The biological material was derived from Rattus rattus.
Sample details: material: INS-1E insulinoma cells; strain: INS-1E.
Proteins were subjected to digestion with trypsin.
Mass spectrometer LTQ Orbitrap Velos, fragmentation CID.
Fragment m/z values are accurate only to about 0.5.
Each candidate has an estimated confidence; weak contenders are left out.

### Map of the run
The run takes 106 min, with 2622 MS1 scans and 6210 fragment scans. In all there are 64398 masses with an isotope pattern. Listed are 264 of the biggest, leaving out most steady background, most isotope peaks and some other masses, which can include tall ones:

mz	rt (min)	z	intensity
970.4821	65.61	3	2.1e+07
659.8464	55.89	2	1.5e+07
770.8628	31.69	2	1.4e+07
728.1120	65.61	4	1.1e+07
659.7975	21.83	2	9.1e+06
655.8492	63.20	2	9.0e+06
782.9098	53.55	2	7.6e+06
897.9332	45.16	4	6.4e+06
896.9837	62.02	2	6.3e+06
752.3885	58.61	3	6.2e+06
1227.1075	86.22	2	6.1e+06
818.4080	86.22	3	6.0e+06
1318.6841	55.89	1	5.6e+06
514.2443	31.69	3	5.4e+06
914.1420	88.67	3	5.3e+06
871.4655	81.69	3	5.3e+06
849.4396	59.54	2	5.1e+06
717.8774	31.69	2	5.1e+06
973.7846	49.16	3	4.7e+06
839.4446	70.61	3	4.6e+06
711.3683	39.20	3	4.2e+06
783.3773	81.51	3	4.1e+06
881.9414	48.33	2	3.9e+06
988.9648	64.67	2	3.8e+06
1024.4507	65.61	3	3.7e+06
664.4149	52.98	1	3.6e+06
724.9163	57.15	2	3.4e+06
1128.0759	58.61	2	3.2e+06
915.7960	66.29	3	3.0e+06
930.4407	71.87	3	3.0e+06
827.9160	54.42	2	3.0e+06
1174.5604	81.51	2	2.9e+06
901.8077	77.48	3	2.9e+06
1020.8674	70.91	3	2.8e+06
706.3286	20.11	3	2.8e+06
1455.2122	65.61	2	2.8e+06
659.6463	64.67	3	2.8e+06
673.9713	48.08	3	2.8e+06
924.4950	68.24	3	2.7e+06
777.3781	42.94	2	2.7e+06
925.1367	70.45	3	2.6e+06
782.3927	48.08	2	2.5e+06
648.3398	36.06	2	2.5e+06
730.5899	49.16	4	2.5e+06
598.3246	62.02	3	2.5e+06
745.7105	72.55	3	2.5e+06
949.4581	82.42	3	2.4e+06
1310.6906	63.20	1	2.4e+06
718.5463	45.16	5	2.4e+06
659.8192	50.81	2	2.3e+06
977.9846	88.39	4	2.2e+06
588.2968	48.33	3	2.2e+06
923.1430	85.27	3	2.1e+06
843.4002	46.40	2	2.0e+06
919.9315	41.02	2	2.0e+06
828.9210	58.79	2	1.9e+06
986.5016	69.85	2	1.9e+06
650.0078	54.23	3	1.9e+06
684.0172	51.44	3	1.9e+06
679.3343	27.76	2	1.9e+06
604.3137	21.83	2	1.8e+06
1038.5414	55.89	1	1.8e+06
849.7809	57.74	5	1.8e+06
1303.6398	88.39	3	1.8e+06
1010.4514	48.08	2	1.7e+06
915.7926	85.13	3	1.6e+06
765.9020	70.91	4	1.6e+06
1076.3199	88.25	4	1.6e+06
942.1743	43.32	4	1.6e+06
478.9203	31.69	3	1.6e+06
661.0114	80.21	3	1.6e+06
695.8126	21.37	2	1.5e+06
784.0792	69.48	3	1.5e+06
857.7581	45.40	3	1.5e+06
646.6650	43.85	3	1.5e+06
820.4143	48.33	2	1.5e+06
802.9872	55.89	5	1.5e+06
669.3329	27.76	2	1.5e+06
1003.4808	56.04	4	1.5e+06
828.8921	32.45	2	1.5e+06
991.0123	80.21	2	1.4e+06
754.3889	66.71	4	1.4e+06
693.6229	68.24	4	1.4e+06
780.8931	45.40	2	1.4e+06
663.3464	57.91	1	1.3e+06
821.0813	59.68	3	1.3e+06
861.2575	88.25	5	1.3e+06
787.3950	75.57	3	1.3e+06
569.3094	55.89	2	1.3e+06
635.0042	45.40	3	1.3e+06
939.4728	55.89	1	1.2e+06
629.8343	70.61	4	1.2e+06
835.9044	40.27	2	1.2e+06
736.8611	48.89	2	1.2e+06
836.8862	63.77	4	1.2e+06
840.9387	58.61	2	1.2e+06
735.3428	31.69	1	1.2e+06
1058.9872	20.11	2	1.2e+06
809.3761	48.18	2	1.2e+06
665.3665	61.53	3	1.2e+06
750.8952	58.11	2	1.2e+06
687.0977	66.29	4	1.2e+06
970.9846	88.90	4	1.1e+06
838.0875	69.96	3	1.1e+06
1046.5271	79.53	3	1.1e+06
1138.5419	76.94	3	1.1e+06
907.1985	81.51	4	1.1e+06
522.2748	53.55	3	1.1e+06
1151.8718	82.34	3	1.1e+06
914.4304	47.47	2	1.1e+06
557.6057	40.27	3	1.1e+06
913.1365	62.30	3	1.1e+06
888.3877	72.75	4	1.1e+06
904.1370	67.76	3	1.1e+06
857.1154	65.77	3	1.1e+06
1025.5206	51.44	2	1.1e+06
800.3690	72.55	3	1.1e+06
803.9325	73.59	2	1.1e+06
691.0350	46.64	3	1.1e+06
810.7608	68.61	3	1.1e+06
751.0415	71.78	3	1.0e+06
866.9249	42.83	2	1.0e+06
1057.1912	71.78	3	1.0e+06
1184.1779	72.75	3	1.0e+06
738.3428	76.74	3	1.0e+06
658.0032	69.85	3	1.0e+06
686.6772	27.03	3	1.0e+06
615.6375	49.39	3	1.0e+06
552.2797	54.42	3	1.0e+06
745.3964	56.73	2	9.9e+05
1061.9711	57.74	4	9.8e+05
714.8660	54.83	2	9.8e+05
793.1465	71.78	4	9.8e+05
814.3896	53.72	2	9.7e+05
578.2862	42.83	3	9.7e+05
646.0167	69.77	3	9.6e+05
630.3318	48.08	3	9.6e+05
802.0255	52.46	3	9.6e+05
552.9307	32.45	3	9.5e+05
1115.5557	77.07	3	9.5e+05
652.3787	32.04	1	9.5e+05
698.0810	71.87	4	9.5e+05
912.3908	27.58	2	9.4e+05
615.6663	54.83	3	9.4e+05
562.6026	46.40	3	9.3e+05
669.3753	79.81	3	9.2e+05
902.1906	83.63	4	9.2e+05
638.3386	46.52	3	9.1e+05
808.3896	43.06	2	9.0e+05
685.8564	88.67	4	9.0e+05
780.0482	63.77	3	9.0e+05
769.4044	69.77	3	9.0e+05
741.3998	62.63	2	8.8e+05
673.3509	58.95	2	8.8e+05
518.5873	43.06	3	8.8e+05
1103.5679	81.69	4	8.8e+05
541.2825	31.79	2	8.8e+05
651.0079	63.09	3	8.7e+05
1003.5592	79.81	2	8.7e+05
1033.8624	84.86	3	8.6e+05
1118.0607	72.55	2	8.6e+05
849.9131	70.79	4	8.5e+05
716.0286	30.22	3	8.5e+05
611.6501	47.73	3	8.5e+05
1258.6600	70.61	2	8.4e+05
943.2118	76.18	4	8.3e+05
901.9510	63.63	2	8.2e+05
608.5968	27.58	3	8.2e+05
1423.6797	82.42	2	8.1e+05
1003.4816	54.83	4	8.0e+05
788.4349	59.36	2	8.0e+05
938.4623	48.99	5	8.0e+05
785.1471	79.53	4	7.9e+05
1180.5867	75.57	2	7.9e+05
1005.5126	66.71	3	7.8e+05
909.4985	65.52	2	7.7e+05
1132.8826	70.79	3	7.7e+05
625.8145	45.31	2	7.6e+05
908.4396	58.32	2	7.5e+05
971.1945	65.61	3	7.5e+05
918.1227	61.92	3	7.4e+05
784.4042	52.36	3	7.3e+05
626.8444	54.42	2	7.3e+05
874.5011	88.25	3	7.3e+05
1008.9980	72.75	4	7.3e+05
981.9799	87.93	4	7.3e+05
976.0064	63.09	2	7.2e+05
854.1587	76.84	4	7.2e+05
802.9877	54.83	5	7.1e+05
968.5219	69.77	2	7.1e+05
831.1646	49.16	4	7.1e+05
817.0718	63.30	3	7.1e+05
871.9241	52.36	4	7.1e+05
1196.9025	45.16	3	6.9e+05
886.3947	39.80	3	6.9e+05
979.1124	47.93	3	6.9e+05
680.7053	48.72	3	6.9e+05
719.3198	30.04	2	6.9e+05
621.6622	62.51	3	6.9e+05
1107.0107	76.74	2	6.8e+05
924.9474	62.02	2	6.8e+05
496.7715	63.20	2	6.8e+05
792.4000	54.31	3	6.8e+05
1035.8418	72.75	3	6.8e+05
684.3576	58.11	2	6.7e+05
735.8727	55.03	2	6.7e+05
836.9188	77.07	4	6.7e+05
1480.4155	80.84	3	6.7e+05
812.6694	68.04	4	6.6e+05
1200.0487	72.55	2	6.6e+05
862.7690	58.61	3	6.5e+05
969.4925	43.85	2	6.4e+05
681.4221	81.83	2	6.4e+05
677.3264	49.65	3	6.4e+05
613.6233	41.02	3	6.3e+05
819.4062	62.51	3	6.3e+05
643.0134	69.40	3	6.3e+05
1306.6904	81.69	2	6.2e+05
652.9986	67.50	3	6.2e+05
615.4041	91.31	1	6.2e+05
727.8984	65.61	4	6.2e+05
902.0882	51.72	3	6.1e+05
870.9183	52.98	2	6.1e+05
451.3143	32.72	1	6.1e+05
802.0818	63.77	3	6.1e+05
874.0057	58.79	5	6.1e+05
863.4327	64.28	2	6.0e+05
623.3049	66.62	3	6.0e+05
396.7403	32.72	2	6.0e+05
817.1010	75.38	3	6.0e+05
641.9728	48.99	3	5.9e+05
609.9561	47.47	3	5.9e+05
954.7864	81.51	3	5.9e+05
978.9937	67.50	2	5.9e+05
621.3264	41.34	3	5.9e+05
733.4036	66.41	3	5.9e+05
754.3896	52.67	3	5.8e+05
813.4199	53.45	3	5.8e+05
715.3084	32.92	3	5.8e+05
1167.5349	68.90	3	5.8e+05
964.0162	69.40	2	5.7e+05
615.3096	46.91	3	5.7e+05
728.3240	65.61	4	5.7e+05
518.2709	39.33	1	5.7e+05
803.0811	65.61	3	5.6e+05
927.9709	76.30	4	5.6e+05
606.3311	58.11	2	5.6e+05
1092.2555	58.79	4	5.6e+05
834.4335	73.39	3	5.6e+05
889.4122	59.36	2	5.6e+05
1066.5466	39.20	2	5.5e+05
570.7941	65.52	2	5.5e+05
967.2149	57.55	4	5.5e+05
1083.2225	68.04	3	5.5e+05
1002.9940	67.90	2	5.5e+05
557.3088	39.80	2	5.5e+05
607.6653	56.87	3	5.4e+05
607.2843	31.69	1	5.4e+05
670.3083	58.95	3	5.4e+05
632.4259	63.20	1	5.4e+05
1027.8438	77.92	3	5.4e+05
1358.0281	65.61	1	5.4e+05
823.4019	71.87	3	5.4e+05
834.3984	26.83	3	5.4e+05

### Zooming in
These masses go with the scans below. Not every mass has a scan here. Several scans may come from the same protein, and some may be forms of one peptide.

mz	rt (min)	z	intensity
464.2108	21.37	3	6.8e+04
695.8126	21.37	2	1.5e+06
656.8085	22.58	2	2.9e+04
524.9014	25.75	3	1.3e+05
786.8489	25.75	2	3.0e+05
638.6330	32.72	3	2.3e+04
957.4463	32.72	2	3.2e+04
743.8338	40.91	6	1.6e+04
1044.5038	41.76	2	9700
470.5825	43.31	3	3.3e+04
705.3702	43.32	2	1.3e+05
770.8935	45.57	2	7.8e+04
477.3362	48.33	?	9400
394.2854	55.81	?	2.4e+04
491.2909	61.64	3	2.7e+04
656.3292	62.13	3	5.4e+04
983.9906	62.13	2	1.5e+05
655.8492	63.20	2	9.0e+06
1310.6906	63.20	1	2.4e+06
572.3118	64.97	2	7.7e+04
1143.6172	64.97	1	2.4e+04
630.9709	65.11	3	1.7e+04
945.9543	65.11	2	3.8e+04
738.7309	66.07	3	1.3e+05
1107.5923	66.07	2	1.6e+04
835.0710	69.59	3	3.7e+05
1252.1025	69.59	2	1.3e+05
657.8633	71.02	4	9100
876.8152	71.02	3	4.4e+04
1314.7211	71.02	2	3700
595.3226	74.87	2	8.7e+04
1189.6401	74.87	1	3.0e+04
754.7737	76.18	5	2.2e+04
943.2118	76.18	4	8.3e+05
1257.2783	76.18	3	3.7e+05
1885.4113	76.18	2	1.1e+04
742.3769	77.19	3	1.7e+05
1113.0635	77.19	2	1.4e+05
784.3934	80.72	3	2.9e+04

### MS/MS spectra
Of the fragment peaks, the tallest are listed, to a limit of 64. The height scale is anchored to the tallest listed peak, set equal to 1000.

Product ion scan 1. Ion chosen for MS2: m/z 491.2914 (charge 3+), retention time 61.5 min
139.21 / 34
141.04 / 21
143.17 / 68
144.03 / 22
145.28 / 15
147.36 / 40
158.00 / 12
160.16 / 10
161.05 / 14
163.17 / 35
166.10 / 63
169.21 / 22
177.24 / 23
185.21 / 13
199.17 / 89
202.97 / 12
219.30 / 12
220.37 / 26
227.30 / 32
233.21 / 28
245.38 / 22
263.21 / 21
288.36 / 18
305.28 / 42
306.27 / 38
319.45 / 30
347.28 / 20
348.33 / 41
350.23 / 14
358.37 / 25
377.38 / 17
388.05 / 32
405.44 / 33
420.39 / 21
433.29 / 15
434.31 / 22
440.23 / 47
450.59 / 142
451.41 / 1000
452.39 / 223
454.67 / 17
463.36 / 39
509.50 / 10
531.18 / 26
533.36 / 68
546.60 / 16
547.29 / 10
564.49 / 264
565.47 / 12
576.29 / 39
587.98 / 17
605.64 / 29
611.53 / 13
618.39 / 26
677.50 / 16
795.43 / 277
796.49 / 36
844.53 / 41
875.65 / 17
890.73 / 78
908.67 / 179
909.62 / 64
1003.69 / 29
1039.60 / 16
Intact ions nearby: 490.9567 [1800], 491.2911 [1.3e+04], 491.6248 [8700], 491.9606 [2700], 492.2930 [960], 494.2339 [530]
ID: (+304.21)-TGTLTENK(+304.21)
Est. probability: 90%
Matched peaks: 451.41 y1, 452.39 y1+i, 463.36 b2, 564.49 b3, 795.43 y4, 796.49 y4+i, 908.67 y5, 909.62 y5+i, 1003.69 b7-H2O

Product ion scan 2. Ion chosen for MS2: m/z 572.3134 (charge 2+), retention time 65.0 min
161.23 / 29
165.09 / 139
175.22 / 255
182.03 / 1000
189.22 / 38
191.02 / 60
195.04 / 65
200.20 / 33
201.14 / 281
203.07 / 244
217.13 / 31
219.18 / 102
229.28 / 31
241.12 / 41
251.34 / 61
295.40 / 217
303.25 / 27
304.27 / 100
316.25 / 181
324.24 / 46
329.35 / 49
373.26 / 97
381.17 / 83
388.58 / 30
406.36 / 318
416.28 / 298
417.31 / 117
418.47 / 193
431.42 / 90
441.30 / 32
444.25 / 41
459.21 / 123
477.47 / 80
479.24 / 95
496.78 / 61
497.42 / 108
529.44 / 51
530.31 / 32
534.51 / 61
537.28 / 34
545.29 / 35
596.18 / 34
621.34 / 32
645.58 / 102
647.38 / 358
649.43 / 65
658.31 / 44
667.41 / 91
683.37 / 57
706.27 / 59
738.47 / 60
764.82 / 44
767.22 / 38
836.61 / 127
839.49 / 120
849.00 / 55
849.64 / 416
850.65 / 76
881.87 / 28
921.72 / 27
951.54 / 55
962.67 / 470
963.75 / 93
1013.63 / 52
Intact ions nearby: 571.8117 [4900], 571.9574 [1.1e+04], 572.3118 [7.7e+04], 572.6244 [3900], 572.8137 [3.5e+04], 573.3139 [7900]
ID: (+304.21)-TAGLSDLY
Est. probability: 98%
Matched peaks: 182.03 y1, 295.40 y2, 406.36 b1, 459.21 b2-H2O, 477.47 b2, 479.24 y4-H2O, 497.42 y4, 534.51 b3, 647.38 b4, 649.43 y6-H2O, 667.41 y6, 738.47 y7, 849.64 b6, 850.65 b6+i, 962.67 b7, 963.75 b7+i

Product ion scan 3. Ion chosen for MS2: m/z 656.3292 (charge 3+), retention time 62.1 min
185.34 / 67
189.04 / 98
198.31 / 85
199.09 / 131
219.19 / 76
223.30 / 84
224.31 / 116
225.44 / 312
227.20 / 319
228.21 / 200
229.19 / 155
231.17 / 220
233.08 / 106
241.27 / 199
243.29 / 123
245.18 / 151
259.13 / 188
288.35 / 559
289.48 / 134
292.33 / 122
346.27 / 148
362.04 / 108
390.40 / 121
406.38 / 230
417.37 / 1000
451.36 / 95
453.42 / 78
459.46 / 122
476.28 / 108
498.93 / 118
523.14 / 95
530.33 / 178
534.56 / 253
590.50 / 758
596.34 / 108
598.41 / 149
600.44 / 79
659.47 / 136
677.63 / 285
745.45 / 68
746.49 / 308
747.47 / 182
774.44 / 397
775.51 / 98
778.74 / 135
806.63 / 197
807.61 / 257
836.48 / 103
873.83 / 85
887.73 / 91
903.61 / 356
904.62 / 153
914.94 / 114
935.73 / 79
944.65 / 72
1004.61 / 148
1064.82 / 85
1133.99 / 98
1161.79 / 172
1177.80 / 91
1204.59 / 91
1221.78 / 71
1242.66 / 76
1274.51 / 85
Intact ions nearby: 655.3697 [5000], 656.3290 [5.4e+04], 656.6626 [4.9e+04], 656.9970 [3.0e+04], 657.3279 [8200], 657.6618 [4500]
ID: (+304.21)-TALSEEEEDELELR
Est. probability: 99%
Matched peaks: 288.35 y2, 406.38 b1, 417.37 y3, 530.33 y4, 590.50 b3, 659.47 y5, 677.63 b4, 774.44 y6, 775.51 y6+i, 806.63 b5, 903.61 y7, 904.62 y7+i, 935.73 b6, 1161.79 y9

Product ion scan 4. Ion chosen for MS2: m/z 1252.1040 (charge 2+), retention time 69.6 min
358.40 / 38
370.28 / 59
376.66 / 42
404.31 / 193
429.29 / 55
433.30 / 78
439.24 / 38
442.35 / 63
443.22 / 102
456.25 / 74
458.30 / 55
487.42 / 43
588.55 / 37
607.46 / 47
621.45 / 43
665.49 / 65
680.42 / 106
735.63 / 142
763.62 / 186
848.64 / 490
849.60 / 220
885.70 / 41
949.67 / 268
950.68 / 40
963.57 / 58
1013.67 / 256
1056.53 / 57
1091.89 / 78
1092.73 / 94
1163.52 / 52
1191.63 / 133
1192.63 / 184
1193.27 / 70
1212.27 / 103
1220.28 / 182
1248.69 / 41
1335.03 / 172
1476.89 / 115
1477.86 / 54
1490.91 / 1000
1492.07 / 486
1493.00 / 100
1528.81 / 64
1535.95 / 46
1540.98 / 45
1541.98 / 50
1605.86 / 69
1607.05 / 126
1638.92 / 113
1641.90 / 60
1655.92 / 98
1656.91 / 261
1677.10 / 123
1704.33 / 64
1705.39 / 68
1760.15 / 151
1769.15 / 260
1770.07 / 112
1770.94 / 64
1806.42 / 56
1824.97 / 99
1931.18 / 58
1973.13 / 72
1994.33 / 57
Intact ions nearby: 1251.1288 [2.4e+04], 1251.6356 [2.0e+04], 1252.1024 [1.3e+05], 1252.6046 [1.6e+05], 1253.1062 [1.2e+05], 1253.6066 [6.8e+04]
ID: (+304.21)-VM(+15.99)EM(+15.99)ADGIEVEDLPQFTSR
Est. probability: 99%
Matched peaks: 404.31 b1, 621.45 y5-NH3, 680.42 b3, 735.63 y6, 848.64 y7, 849.60 y7+i, 963.57 y8, 1013.67 b6, 1092.73 y9, 1191.63 y10, 1490.91 y13, 1492.07 y13+i, 1540.98 b11, 1541.98 b11+i, 1605.86 y14, 1655.92 b12, 1677.10 y15, 1769.15 b13, 1770.07 b13+i, 1994.33 b15

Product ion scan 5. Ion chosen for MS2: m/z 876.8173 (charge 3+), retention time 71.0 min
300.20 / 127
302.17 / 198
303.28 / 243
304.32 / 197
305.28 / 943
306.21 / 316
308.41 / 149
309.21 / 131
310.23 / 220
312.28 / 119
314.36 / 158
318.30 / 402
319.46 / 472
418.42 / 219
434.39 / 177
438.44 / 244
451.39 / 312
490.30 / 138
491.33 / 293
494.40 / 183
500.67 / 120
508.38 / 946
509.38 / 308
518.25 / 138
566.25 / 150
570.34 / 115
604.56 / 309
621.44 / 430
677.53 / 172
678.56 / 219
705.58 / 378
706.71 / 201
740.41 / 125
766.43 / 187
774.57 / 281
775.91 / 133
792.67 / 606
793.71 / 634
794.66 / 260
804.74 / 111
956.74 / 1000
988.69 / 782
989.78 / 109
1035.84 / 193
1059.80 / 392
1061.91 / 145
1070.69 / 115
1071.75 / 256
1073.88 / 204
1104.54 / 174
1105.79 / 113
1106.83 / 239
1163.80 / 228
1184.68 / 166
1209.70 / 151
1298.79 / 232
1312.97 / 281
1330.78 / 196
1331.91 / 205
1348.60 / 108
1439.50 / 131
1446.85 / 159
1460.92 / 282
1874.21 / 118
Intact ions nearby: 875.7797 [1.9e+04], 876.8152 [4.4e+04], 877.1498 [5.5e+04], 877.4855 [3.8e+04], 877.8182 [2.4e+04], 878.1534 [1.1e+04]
ID: (+304.21)-SVLTSPVAN(+0.98)GVNLDYDGLGK(+304.21)
Est. probability: 85%
Also possible: something else [15%]
Matched peaks: 434.39 y1-NH3, 451.39 y1, 491.33 b2, 508.38 y2, 509.38 y2+i, 604.56 b3, 621.44 y3, 677.53 a4, 678.56 y4, 705.58 b4, 706.71 b4+i, 774.57 b5-H2O, 792.67 b5, 793.71 y5, 794.66 y5+i, 956.74 y6, 988.69 b7, 989.78 b7+i, 1059.80 b8, 1071.75 y7, 1184.68 y8, 1298.79 y9, 1330.78 b11, 1331.91 b11+i

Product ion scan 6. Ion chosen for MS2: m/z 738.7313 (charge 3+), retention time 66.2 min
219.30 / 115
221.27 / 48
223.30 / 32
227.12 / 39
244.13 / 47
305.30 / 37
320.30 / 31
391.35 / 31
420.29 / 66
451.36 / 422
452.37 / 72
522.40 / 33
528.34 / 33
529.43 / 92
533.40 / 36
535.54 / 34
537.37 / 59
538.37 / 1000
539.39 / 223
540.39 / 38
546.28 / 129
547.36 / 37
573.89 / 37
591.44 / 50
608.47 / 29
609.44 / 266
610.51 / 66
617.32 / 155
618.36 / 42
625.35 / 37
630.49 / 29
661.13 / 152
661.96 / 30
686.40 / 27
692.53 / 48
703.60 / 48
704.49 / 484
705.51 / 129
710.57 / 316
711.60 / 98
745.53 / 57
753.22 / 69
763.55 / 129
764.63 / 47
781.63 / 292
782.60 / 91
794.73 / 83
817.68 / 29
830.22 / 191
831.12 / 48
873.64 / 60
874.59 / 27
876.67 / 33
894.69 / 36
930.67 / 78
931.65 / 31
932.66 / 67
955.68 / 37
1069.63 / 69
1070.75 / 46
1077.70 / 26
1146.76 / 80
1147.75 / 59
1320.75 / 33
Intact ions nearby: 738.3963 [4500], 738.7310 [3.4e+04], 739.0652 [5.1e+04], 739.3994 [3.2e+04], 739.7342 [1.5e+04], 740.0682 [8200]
ID: (+304.21)-N(+0.98)GNLPEFGDAIATASK(+304.21)
Est. probability: 95%
Matched peaks: 305.30 y3^2, 391.35 y5^2, 420.29 b1, 451.36 y1, 452.37 y1+i, 538.37 y2, 539.39 y2+i, 609.44 y3, 610.51 y3+i, 625.35 b9^2, 661.13 b10^2, 686.40 b4-H2O, 692.53 y4-H2O, 704.49 b4, 705.51 b4+i, 710.57 y4, 711.60 y4+i, 763.55 y5-H2O, 764.63 y5-H2O+i, 781.63 y5, 782.60 y5+i, 794.73 b13-H2O^2, 830.22 b14-H2O^2, 873.64 b15-H2O^2, 876.67 y6-H2O, 894.69 y6, 930.67 b6, 931.65 b6+i, 1077.70 b7, 1320.75 b10

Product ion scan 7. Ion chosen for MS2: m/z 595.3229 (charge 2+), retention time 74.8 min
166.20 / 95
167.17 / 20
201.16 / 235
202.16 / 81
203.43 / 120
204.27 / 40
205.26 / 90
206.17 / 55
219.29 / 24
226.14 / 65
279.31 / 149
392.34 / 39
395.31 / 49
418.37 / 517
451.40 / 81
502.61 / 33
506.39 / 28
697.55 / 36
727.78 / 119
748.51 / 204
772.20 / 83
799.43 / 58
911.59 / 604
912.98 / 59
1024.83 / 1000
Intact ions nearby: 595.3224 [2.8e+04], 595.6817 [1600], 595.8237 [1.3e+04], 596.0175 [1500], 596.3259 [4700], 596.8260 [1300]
ID: (+304.21)-ITNDYIF
Est. probability: 95%
Matched peaks: 166.20 y1, 279.31 y2, 418.37 b1, 748.51 b4, 911.59 b5, 1024.83 b6

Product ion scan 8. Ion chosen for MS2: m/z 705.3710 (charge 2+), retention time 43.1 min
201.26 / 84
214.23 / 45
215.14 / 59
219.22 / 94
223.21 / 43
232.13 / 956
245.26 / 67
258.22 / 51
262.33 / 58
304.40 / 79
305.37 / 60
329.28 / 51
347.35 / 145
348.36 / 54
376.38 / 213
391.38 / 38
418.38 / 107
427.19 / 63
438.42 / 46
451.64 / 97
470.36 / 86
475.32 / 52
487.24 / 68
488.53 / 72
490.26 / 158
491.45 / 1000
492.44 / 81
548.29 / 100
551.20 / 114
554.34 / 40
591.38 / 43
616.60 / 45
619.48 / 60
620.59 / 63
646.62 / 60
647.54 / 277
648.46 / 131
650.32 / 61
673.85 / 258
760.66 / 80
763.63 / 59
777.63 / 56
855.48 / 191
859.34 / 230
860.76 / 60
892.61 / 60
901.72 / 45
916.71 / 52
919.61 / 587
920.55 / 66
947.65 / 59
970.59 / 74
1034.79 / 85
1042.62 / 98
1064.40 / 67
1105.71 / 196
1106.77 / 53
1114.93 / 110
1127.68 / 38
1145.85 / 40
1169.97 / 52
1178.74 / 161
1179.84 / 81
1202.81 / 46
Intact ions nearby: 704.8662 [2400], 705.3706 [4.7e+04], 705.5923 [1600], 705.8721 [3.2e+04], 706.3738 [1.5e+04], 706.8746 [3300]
ID: (+304.21)-ADGVLVGM(+15.99)DGR
Est. probability: 99%
Matched peaks: 214.23 y2-H2O, 215.14 y2-NH3, 232.13 y2, 329.28 y3-H2O, 347.35 y3, 376.38 b1, 451.64 y9-H2O^2, 491.45 b2, 492.44 b2+i, 548.29 b3, 551.20 y5, 619.48 a4, 647.54 b4, 648.46 b4+i, 650.32 y6, 760.66 b5, 763.63 y7, 901.72 y9-H2O, 916.71 b7, 919.61 y9, 920.55 y9+i, 1034.79 y10, 1178.74 b9, 1179.84 b9+i

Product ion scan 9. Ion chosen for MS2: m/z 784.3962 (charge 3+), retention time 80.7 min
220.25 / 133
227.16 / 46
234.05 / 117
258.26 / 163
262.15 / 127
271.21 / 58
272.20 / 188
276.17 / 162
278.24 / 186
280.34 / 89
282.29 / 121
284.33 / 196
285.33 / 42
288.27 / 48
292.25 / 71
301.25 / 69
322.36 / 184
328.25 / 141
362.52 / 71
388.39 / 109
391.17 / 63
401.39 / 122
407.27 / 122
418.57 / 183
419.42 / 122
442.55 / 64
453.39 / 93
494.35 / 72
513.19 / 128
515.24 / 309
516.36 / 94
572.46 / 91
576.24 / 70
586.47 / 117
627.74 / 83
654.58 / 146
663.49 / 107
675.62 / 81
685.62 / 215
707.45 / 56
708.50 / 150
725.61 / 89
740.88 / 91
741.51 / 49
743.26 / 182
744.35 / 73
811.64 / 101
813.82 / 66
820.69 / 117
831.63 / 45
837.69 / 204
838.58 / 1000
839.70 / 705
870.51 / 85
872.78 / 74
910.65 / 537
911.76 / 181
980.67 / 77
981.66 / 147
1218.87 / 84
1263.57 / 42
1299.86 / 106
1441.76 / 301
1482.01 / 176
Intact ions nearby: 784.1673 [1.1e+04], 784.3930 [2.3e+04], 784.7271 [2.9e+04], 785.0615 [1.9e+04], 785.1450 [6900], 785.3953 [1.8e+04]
ID: (+304.21)-GDFTIPC(+57.02)DC(+57.02)APPLSDLLR
Est. probability: 99%
Matched peaks: 271.21 y2-NH3, 288.27 y2, 362.52 b1, 401.39 y3, 407.27 y7^2, 516.36 y4, 586.47 y5-NH3, 707.45 b4-H2O, 725.61 b4, 838.58 b5, 910.65 y8, 911.76 y8+i, 981.66 y9, 1441.76 b10

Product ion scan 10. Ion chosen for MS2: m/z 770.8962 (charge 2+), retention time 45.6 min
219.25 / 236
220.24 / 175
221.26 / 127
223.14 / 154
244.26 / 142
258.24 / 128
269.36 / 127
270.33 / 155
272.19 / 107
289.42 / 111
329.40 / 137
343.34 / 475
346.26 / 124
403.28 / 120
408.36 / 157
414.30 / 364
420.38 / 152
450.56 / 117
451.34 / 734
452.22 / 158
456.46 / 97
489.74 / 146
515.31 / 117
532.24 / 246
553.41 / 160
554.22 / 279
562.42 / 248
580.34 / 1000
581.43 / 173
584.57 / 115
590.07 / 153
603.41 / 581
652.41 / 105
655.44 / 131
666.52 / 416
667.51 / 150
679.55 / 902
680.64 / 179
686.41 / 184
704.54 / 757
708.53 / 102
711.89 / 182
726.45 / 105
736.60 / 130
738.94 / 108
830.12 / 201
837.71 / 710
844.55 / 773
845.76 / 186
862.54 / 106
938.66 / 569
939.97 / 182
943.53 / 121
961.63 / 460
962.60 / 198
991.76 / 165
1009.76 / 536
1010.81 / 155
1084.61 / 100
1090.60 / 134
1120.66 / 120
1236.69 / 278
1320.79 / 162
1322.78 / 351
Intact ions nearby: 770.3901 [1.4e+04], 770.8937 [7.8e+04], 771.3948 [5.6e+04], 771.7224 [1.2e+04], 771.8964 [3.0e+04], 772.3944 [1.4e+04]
ID: (+42.01)-M(+15.99)VGGEATSAVEK(+304.21)
Est. probability: 99%
Matched peaks: 289.42 b2, 346.26 b3, 403.28 b4, 451.34 y1, 452.22 y1+i, 532.24 b5, 562.42 y2-H2O, 580.34 y2, 581.43 y2+i, 603.41 b6, 679.55 y3, 680.64 y3+i, 686.41 b7-H2O, 704.54 b7, 837.71 y5, 844.55 b9-H2O, 862.54 b9, 938.66 y6, 943.53 b10-H2O, 961.63 b10, 962.60 b10+i, 991.76 y7-H2O, 1009.76 y7, 1010.81 y7+i, 1090.60 b11, 1120.66 y8-H2O

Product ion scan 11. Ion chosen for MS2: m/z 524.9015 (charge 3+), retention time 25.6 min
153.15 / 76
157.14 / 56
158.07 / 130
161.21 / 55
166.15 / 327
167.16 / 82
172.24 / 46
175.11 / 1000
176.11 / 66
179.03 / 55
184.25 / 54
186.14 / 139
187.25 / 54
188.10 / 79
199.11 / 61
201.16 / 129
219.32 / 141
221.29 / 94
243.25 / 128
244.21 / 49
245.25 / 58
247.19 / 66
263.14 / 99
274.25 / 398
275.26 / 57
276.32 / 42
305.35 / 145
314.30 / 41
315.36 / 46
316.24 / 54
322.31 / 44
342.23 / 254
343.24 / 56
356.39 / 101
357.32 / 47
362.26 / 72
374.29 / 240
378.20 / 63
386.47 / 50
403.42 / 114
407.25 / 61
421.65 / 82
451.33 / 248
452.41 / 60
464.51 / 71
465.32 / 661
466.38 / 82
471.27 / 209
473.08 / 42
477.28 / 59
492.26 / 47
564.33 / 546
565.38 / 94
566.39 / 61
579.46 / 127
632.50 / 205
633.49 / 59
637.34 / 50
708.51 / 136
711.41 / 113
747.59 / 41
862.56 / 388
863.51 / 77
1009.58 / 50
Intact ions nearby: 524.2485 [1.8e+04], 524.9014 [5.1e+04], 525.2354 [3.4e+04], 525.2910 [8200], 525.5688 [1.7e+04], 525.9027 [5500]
ID: (+304.21)-C(+57.02)VM(+15.99)DDDNEVR
Est. probability: 99%
Matched peaks: 157.14 y1-H2O, 158.07 y1-NH3, 175.11 y1, 274.25 y2, 356.39 b3^2, 374.29 y6^2, 403.42 y3, 465.32 b1, 466.38 b1+i, 471.27 b5^2, 564.33 b2, 565.38 b2+i, 632.50 y5, 633.49 y5+i, 711.41 b3, 747.59 y6, 862.56 y7, 863.51 y7+i, 1009.58 y8

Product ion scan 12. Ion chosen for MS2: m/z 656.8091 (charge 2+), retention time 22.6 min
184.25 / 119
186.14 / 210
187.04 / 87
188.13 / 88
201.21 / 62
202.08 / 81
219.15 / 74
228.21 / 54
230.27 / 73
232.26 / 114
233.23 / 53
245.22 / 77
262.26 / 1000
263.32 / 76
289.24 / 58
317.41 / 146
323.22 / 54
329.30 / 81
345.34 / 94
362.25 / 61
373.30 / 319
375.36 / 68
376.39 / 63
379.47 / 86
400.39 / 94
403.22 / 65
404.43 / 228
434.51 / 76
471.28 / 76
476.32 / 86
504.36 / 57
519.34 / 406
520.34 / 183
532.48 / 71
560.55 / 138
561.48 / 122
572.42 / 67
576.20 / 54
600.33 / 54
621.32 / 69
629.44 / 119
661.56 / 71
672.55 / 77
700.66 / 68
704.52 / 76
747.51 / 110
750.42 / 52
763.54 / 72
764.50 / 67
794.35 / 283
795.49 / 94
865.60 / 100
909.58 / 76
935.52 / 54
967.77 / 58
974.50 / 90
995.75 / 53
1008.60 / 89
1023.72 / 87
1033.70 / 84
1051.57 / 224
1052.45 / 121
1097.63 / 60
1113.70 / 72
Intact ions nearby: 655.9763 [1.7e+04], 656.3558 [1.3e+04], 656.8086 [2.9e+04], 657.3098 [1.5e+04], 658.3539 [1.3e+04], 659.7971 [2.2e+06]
ID: (+304.21)-VDC(+57.02)ADADSR
Est. probability: 98%
Matched peaks: 245.22 y2-NH3, 262.26 y2, 404.43 b1, 519.34 b2, 520.34 b2+i, 661.56 b3-H2O, 750.42 b4, 794.35 y7, 795.49 y7+i, 865.60 b5, 909.58 y8, 1051.57 b7, 1052.45 b7+i

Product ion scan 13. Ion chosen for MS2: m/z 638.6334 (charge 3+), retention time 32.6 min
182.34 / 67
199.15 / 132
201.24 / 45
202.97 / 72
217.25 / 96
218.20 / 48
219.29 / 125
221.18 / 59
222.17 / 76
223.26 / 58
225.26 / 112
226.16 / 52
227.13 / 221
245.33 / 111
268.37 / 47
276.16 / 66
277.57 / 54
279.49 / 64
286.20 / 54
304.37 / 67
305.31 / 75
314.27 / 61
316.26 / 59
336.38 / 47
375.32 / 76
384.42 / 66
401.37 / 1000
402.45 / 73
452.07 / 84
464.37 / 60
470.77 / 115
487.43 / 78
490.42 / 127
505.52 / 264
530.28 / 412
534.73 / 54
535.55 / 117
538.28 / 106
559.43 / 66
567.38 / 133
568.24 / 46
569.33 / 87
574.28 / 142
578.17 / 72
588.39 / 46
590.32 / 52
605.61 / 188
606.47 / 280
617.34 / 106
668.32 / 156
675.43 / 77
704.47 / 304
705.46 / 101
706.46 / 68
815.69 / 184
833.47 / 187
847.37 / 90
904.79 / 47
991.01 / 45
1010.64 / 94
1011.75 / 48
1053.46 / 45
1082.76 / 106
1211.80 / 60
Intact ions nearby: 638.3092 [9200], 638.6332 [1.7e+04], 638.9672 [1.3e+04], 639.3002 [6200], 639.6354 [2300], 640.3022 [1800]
ID: (+304.21)-SLTSSDDAESSEPER
Est. probability: 99%
Matched peaks: 201.24 y3^2, 286.20 y2-H2O, 304.37 y2, 401.37 y3, 402.45 y3+i, 487.43 b2-H2O, 505.52 b2, 530.28 y4, 588.39 b3-H2O, 606.47 b3, 617.34 y5, 675.43 b4-H2O, 704.47 y6, 833.47 y7, 1010.64 b7, 1011.75 b7+i

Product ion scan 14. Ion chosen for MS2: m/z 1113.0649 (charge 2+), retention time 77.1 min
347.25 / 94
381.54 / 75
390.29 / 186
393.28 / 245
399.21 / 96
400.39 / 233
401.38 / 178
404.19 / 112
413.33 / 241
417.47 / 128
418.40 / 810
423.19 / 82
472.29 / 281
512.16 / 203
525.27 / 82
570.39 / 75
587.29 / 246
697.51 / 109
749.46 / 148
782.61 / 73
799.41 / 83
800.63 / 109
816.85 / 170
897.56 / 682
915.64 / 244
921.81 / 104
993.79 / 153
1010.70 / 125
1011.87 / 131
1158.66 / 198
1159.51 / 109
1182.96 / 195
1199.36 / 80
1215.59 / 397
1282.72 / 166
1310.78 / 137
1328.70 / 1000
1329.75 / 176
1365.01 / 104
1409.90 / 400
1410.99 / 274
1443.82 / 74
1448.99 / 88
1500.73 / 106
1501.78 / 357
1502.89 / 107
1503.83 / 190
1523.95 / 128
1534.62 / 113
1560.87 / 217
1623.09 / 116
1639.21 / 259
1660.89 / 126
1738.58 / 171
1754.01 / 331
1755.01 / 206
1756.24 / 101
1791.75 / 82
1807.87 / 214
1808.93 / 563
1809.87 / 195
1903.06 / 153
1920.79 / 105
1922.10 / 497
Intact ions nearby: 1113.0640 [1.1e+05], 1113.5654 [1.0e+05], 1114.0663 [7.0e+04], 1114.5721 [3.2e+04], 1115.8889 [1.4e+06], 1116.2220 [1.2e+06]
ID: (+304.21)-IFC(+57.02)GDLGNEVNDDILAR
Est. probability: 99%
Matched peaks: 390.29 a1, 418.40 b1, 472.29 y4, 570.39 y5-NH3, 587.29 y5, 697.51 a3, 782.61 b4, 799.41 y7-NH3, 897.56 b5, 915.64 y8, 1010.70 b6, 1158.66 y10, 1159.51 y10+i, 1215.59 y11, 1282.72 a9, 1310.78 b9, 1328.70 y12, 1329.75 y12+i, 1409.90 b10, 1410.99 b10+i, 1443.82 y13, 1500.73 y14, 1523.95 b11, 1660.89 y15, 1754.01 b13, 1755.01 b13+i, 1807.87 y16

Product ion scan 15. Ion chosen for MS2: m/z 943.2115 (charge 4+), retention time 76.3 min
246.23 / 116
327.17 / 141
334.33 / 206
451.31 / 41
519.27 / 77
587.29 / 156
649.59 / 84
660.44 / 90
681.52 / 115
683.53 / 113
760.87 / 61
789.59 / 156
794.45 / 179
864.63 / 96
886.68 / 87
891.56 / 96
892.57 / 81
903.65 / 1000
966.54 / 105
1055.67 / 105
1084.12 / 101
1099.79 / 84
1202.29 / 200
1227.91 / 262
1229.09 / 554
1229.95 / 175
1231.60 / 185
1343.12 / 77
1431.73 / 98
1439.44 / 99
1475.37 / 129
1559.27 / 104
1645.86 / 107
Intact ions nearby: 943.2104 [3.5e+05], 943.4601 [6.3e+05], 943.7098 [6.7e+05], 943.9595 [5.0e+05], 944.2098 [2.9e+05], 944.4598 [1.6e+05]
ID: (+304.21)-ELLENPVQPINDM(+15.99)SYFGC(+57.02)LDSVM(+15.99)ENSK(+304.21)
Est. probability: 90%
Matched peaks: 327.17 y3^2, 451.31 y1, 519.27 a2, 660.44 b3, 789.59 b4, 886.68 b5-NH3, 903.65 b5, 1099.79 b7, 1227.91 b8

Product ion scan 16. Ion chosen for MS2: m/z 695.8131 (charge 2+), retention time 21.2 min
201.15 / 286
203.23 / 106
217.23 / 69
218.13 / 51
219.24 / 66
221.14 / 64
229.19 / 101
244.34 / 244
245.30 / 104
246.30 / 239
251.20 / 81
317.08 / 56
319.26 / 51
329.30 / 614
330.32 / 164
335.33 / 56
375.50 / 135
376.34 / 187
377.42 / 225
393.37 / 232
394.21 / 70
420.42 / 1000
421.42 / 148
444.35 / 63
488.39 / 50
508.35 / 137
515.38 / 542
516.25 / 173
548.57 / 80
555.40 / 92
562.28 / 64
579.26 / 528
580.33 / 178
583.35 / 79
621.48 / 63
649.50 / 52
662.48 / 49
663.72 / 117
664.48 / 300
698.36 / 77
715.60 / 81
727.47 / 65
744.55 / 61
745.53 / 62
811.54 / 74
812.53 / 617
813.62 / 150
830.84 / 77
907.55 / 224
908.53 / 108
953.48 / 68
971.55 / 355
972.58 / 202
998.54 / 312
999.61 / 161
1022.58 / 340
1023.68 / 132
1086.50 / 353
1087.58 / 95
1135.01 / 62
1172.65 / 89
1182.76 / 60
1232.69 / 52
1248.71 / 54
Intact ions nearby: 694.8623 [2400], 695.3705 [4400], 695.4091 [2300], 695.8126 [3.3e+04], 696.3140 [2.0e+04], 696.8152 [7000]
ID: (+304.21)-DYNDADM(+15.99)AR
Est. probability: 99%
Matched peaks: 229.19 y2-NH3, 246.30 y2, 376.34 y3-NH3, 393.37 y3, 394.21 y3+i, 420.42 b1, 421.42 b1+i, 508.35 y4, 555.40 a2, 562.28 y5-NH3, 579.26 y5, 580.33 y5+i, 583.35 b2, 812.53 b4, 813.62 b4+i, 953.48 y8-H2O, 971.55 y8, 972.58 y8+i, 998.54 b6, 999.61 b6+i

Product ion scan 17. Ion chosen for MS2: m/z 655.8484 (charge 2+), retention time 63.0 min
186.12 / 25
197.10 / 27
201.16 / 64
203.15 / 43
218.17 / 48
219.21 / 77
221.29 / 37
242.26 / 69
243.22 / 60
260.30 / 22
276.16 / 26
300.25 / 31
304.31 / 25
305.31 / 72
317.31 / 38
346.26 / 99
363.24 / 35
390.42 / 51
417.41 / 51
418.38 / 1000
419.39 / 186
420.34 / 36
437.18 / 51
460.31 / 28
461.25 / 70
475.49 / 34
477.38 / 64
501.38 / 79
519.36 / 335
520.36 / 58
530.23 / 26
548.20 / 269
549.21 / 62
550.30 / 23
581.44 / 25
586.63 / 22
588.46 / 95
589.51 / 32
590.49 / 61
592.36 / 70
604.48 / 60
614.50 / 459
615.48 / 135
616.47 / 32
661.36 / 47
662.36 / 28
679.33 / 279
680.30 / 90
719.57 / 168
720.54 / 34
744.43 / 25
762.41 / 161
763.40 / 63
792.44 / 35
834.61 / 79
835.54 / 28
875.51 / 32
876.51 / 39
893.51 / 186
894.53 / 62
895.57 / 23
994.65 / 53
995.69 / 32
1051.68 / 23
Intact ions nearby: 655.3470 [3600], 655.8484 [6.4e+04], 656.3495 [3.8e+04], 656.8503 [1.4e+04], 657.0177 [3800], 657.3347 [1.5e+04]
ID: (+304.21)-ITISDC(+57.02)GQL
Est. probability: 99%
Matched peaks: 242.26 y2-H2O, 260.30 y2, 300.25 y3-NH3, 317.31 y3, 390.42 a1, 418.38 b1, 419.39 b1+i, 460.31 y4-NH3, 477.38 y4, 501.38 b2-H2O, 519.36 b2, 520.36 b2+i, 592.36 y5, 604.48 a3, 614.50 b3-H2O, 615.48 b3-H2O+i, 661.36 y6-H2O, 679.33 y6, 680.30 y6+i, 719.57 b4, 720.54 b4+i, 792.44 y7, 834.61 b5, 835.54 b5+i, 875.51 y8-H2O, 876.51 y8-NH3, 893.51 y8, 894.53 y8+i, 994.65 b6, 995.69 b6+i, 1051.68 b7

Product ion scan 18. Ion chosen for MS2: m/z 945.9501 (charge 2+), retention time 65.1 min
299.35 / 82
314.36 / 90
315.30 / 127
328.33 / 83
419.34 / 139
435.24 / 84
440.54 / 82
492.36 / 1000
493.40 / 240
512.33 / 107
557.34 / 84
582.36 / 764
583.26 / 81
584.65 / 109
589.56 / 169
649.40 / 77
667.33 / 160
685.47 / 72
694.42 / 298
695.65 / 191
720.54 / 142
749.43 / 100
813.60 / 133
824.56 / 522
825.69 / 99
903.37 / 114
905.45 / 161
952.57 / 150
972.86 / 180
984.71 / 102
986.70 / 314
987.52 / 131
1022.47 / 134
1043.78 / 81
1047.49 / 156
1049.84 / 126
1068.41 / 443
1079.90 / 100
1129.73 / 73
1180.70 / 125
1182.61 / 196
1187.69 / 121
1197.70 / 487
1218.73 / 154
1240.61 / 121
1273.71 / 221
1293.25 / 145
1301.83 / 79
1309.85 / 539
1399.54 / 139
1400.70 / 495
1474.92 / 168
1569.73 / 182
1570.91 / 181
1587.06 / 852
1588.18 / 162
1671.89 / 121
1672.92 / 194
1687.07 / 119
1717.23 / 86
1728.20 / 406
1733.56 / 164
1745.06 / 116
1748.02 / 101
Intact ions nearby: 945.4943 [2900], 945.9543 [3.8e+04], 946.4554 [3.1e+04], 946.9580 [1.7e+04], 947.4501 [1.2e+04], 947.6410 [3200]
ID: (+304.21)-NYLEDEESDGFLR
Est. probability: 99%
Matched peaks: 419.34 b1, 435.24 y3, 492.36 y4, 493.40 y4+i, 582.36 b2, 583.26 b2+i, 667.33 a3, 694.42 y6, 824.56 b4, 825.69 b4+i, 952.57 y8, 1068.41 b6, 1180.70 b7-NH3, 1197.70 b7, 1309.85 y11, 1399.54 b9

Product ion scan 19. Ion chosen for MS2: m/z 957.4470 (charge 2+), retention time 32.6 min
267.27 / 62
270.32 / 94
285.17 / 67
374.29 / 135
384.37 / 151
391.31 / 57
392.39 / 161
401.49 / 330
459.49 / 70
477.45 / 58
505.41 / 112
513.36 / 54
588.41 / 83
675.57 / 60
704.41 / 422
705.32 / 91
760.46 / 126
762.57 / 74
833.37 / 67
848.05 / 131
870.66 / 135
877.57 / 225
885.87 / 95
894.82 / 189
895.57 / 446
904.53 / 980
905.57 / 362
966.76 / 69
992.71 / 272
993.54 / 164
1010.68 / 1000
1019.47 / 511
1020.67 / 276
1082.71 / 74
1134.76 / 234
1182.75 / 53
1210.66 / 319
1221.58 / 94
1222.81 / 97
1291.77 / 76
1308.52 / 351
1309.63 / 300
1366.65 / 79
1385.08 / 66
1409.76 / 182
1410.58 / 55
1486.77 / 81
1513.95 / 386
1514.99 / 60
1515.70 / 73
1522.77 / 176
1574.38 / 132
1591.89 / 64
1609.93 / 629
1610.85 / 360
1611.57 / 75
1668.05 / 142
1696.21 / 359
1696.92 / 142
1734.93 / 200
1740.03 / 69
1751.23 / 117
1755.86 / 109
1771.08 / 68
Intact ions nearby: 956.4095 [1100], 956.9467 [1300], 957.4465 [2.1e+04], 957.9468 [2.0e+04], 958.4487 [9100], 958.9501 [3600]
The same neutral mass as scan 13, in a different charge state and at about the same time. The peaks in common include that scan's b2, b7, y3, y6 and y7.
ID: (+304.21)-SLTSSDDAESSEPER
Est. probability: 99%
Matched peaks: 384.37 y3-NH3, 392.39 b1, 401.49 y3, 477.45 a2, 505.41 b2, 513.36 y4-NH3, 588.41 b3-H2O, 675.57 b4-H2O, 704.41 y6, 705.32 y6+i, 762.57 b5-H2O, 833.37 y7, 877.57 b6-H2O, 895.57 b6, 904.53 y8, 905.57 y8+i, 992.71 b7-H2O, 993.54 b7-H2O+i, 1010.68 b7, 1019.47 y9, 1134.76 y10, 1182.75 a9, 1210.66 b9, 1221.58 y11, 1291.77 y12-NH3, 1308.52 y12, 1309.63 y12+i, 1366.65 b11-H2O, 1409.76 y13, 1410.58 y13+i, 1513.95 b12, 1514.99 b12+i, 1522.77 y14, 1740.03 b14

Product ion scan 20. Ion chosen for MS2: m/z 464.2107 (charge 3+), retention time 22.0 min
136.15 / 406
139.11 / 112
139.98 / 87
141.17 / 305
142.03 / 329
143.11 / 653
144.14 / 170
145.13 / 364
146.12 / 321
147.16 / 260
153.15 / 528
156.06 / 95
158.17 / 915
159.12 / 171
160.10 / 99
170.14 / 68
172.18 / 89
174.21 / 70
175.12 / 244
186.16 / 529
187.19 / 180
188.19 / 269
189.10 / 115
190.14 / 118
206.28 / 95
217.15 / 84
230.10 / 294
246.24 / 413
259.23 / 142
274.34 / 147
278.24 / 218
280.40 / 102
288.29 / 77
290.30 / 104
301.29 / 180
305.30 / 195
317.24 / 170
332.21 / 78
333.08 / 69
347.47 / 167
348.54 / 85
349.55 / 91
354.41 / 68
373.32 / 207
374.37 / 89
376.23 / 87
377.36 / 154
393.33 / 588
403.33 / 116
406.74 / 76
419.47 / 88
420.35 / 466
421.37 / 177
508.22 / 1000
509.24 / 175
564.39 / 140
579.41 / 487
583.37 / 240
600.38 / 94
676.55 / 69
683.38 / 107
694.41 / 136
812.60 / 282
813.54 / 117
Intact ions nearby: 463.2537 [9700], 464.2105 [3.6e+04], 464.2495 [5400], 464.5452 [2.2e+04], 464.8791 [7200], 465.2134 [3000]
The same neutral mass as scan 16, in a different charge state. Recurring here: scan 16's b1, b2, b4, y2, y3, y4 and y5.
ID: (+304.21)-DYNDADM(+15.99)AR
Est. probability: 99%
Matched peaks: 136.15 imm. Y, 175.12 y1, 246.24 y2, 290.30 y5^2, 376.23 y3-NH3, 393.33 y3, 406.74 b4^2, 420.35 b1, 421.37 b1+i, 508.22 y4, 509.24 y4+i, 579.41 y5, 583.37 b2, 694.41 y6, 812.60 b4, 813.54 b4+i

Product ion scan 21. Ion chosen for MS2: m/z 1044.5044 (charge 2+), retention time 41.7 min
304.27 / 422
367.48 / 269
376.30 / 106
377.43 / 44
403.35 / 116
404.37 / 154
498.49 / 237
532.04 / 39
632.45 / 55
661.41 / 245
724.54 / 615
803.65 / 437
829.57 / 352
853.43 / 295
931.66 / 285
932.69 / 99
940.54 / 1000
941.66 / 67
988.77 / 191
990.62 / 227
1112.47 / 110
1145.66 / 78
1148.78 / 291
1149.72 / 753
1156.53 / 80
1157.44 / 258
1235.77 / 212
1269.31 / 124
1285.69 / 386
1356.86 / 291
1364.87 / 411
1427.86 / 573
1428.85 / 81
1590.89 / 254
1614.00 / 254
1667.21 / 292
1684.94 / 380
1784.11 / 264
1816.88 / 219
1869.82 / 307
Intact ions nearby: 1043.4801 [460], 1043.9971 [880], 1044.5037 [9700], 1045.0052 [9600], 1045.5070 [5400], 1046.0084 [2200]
ID: (+304.21)-VAGEAAETDSEPEPEPR
Est. probability: 99%
Matched peaks: 404.37 b1, 498.49 y4, 661.41 b4, 724.54 y6, 803.65 b6, 853.43 y7, 932.69 b7, 940.54 y8, 941.66 y8+i, 1148.78 b9, 1156.53 y10, 1235.77 b10, 1285.69 y11, 1356.86 y12, 1364.87 b11, 1427.86 y13, 1428.85 y13+i, 1590.89 b13, 1614.00 y15, 1684.94 y16, 1816.88 b15

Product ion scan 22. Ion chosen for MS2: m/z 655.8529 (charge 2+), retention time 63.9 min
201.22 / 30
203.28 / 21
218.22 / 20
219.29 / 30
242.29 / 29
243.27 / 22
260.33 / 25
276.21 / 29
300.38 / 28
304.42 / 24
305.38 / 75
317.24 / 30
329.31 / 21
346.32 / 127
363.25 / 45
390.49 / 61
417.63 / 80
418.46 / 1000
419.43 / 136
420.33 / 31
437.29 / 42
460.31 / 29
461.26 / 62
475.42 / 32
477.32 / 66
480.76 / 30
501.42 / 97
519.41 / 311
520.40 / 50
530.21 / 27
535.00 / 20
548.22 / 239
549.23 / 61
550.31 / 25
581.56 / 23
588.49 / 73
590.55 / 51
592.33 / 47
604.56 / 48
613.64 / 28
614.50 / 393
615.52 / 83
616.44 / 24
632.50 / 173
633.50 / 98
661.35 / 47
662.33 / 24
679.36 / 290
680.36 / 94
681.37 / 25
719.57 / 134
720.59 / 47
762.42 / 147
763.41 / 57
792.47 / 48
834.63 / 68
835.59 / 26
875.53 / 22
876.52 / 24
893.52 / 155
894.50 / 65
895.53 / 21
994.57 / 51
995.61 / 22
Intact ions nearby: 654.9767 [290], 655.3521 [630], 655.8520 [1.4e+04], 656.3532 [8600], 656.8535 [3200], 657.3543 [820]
Same precursor as scan 17. The peaks in common include scan 17's b6, y2, y3, y4, y5, y6, y7 and y8.
ID: (+304.21)-ITISDC(+57.02)GQL
Est. probability: 90%
Matched peaks: 242.29 y2-H2O, 260.33 y2, 317.24 y3, 390.49 a1, 418.46 b1, 419.43 b1+i, 460.31 y4-NH3, 477.32 y4, 501.42 b2-H2O, 519.41 b2, 520.40 b2+i, 592.33 y5, 604.56 a3, 614.50 b3-H2O, 615.52 b3-H2O+i, 632.50 b3, 661.35 y6-H2O, 679.36 y6, 680.36 y6+i, 719.57 b4, 720.59 b4+i, 792.47 y7, 834.63 b5, 835.59 b5+i, 875.53 y8-H2O, 876.52 y8-NH3, 893.52 y8, 894.50 y8+i, 994.57 b6, 995.61 b6+i

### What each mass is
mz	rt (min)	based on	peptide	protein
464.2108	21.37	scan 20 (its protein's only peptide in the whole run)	(+304.21)-DYNDADM(+15.99)AR	Mesd (rests on one peptide)
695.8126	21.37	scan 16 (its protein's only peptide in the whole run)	(+304.21)-DYNDADM(+15.99)AR	Mesd (rests on one peptide)
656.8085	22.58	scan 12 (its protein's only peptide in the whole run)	(+304.21)-VDC(+57.02)ADADSR	Ankrd50 (rests on one peptide)
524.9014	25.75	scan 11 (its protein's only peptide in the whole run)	(+304.21)-C(+57.02)VM(+15.99)DDDNEVR	Copg1 (rests on one peptide)
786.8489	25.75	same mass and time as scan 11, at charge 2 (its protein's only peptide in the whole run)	(+304.21)-C(+57.02)VM(+15.99)DDDNEVR	Copg1 (rests on one peptide)
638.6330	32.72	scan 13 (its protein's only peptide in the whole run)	(+304.21)-SLTSSDDAESSEPER	Bod1l1 (rests on one peptide)
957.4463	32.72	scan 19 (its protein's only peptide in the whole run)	(+304.21)-SLTSSDDAESSEPER	Bod1l1 (rests on one peptide)
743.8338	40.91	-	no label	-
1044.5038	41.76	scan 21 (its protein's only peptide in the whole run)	(+304.21)-VAGEAAETDSEPEPEPR	Bloc1s3 (rests on one peptide)
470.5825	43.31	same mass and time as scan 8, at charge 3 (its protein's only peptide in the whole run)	(+304.21)-ADGVLVGM(+15.99)DGR	Pdzk1ip1 (rests on one peptide)
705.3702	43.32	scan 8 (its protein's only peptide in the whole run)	(+304.21)-ADGVLVGM(+15.99)DGR	Pdzk1ip1 (rests on one peptide)
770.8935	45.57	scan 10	(+42.01)-M(+15.99)VGGEATSAVEK(+304.21)	Cdkn2aipnl
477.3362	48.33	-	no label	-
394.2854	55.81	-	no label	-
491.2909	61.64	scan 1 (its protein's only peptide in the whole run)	(+304.21)-TGTLTENK(+304.21)	Atp10a (rests on one peptide)
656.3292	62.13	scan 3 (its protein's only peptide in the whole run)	(+304.21)-TALSEEEEDELELR	Mdn1 (rests on one peptide)
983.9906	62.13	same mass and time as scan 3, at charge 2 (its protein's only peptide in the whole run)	(+304.21)-TALSEEEEDELELR	Mdn1 (rests on one peptide)
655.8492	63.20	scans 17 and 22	(+304.21)-ITISDC(+57.02)GQL	Ppia
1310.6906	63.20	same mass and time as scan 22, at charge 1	(+304.21)-ITISDC(+57.02)GQL	Ppia
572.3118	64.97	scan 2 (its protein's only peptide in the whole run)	(+304.21)-TAGLSDLY	Tsg101 (rests on one peptide)
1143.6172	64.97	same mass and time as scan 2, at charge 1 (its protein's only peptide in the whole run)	(+304.21)-TAGLSDLY	Tsg101 (rests on one peptide)
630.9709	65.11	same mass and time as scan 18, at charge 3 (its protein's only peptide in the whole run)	(+304.21)-NYLEDEESDGFLR	Tmem59 (rests on one peptide)
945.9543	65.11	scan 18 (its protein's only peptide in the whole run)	(+304.21)-NYLEDEESDGFLR	Tmem59 (rests on one peptide)
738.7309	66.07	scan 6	(+304.21)-N(+0.98)GNLPEFGDAIATASK(+304.21)	Tln1
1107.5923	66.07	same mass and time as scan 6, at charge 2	(+304.21)-N(+0.98)GNLPEFGDAIATASK(+304.21)	Tln1
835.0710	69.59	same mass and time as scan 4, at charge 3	(+304.21)-VM(+15.99)EM(+15.99)ADGIEVEDLPQFTSR	Cdkn2aipnl
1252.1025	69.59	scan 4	(+304.21)-VM(+15.99)EM(+15.99)ADGIEVEDLPQFTSR	Cdkn2aipnl
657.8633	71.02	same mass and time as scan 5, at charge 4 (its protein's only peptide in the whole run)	(+304.21)-SVLTSPVAN(+0.98)GVNLDYDGLGK(+304.21)	Kdm2a (rests on one peptide)
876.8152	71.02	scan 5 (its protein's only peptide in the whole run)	(+304.21)-SVLTSPVAN(+0.98)GVNLDYDGLGK(+304.21)	Kdm2a (rests on one peptide)
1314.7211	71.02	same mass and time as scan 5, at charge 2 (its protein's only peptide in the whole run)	(+304.21)-SVLTSPVAN(+0.98)GVNLDYDGLGK(+304.21)	Kdm2a (rests on one peptide)
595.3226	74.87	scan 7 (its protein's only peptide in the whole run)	(+304.21)-ITNDYIF	C10h5orf15 (rests on one peptide)
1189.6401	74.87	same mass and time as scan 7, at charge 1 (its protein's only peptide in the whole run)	(+304.21)-ITNDYIF	C10h5orf15 (rests on one peptide)
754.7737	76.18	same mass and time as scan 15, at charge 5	(+304.21)-ELLENPVQPINDM(+15.99)SYFGC(+57.02)LDSVM(+15.99)ENSK(+304.21)	Tln1
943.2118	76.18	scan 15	(+304.21)-ELLENPVQPINDM(+15.99)SYFGC(+57.02)LDSVM(+15.99)ENSK(+304.21)	Tln1
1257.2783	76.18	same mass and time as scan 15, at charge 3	(+304.21)-ELLENPVQPINDM(+15.99)SYFGC(+57.02)LDSVM(+15.99)ENSK(+304.21)	Tln1
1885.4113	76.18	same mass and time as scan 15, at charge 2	(+304.21)-ELLENPVQPINDM(+15.99)SYFGC(+57.02)LDSVM(+15.99)ENSK(+304.21)	Tln1
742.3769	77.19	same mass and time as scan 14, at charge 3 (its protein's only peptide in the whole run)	(+304.21)-IFC(+57.02)GDLGNEVNDDILAR	Rbm42 (rests on one peptide)
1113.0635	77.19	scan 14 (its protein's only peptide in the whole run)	(+304.21)-IFC(+57.02)GDLGNEVNDDILAR	Rbm42 (rests on one peptide)
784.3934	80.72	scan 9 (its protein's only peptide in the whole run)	(+304.21)-GDFTIPC(+57.02)DC(+57.02)APPLSDLLR	Stk11 (rests on one peptide)

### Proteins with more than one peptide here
- Scans 4 and 10: 2 peptides of CDKN2AIP N-terminal-like protein (Cdkn2aipnl, Q5RK03, Rattus norvegicus). These scans cover residues 1-12 and 89-107 of its 116 residues.
- Scans 6 and 15: 2 peptides of Talin 1 (Tln1, G3V852, Rattus norvegicus). These scans cover residues 1424-1450 and 1465-1480 of its 2590 residues.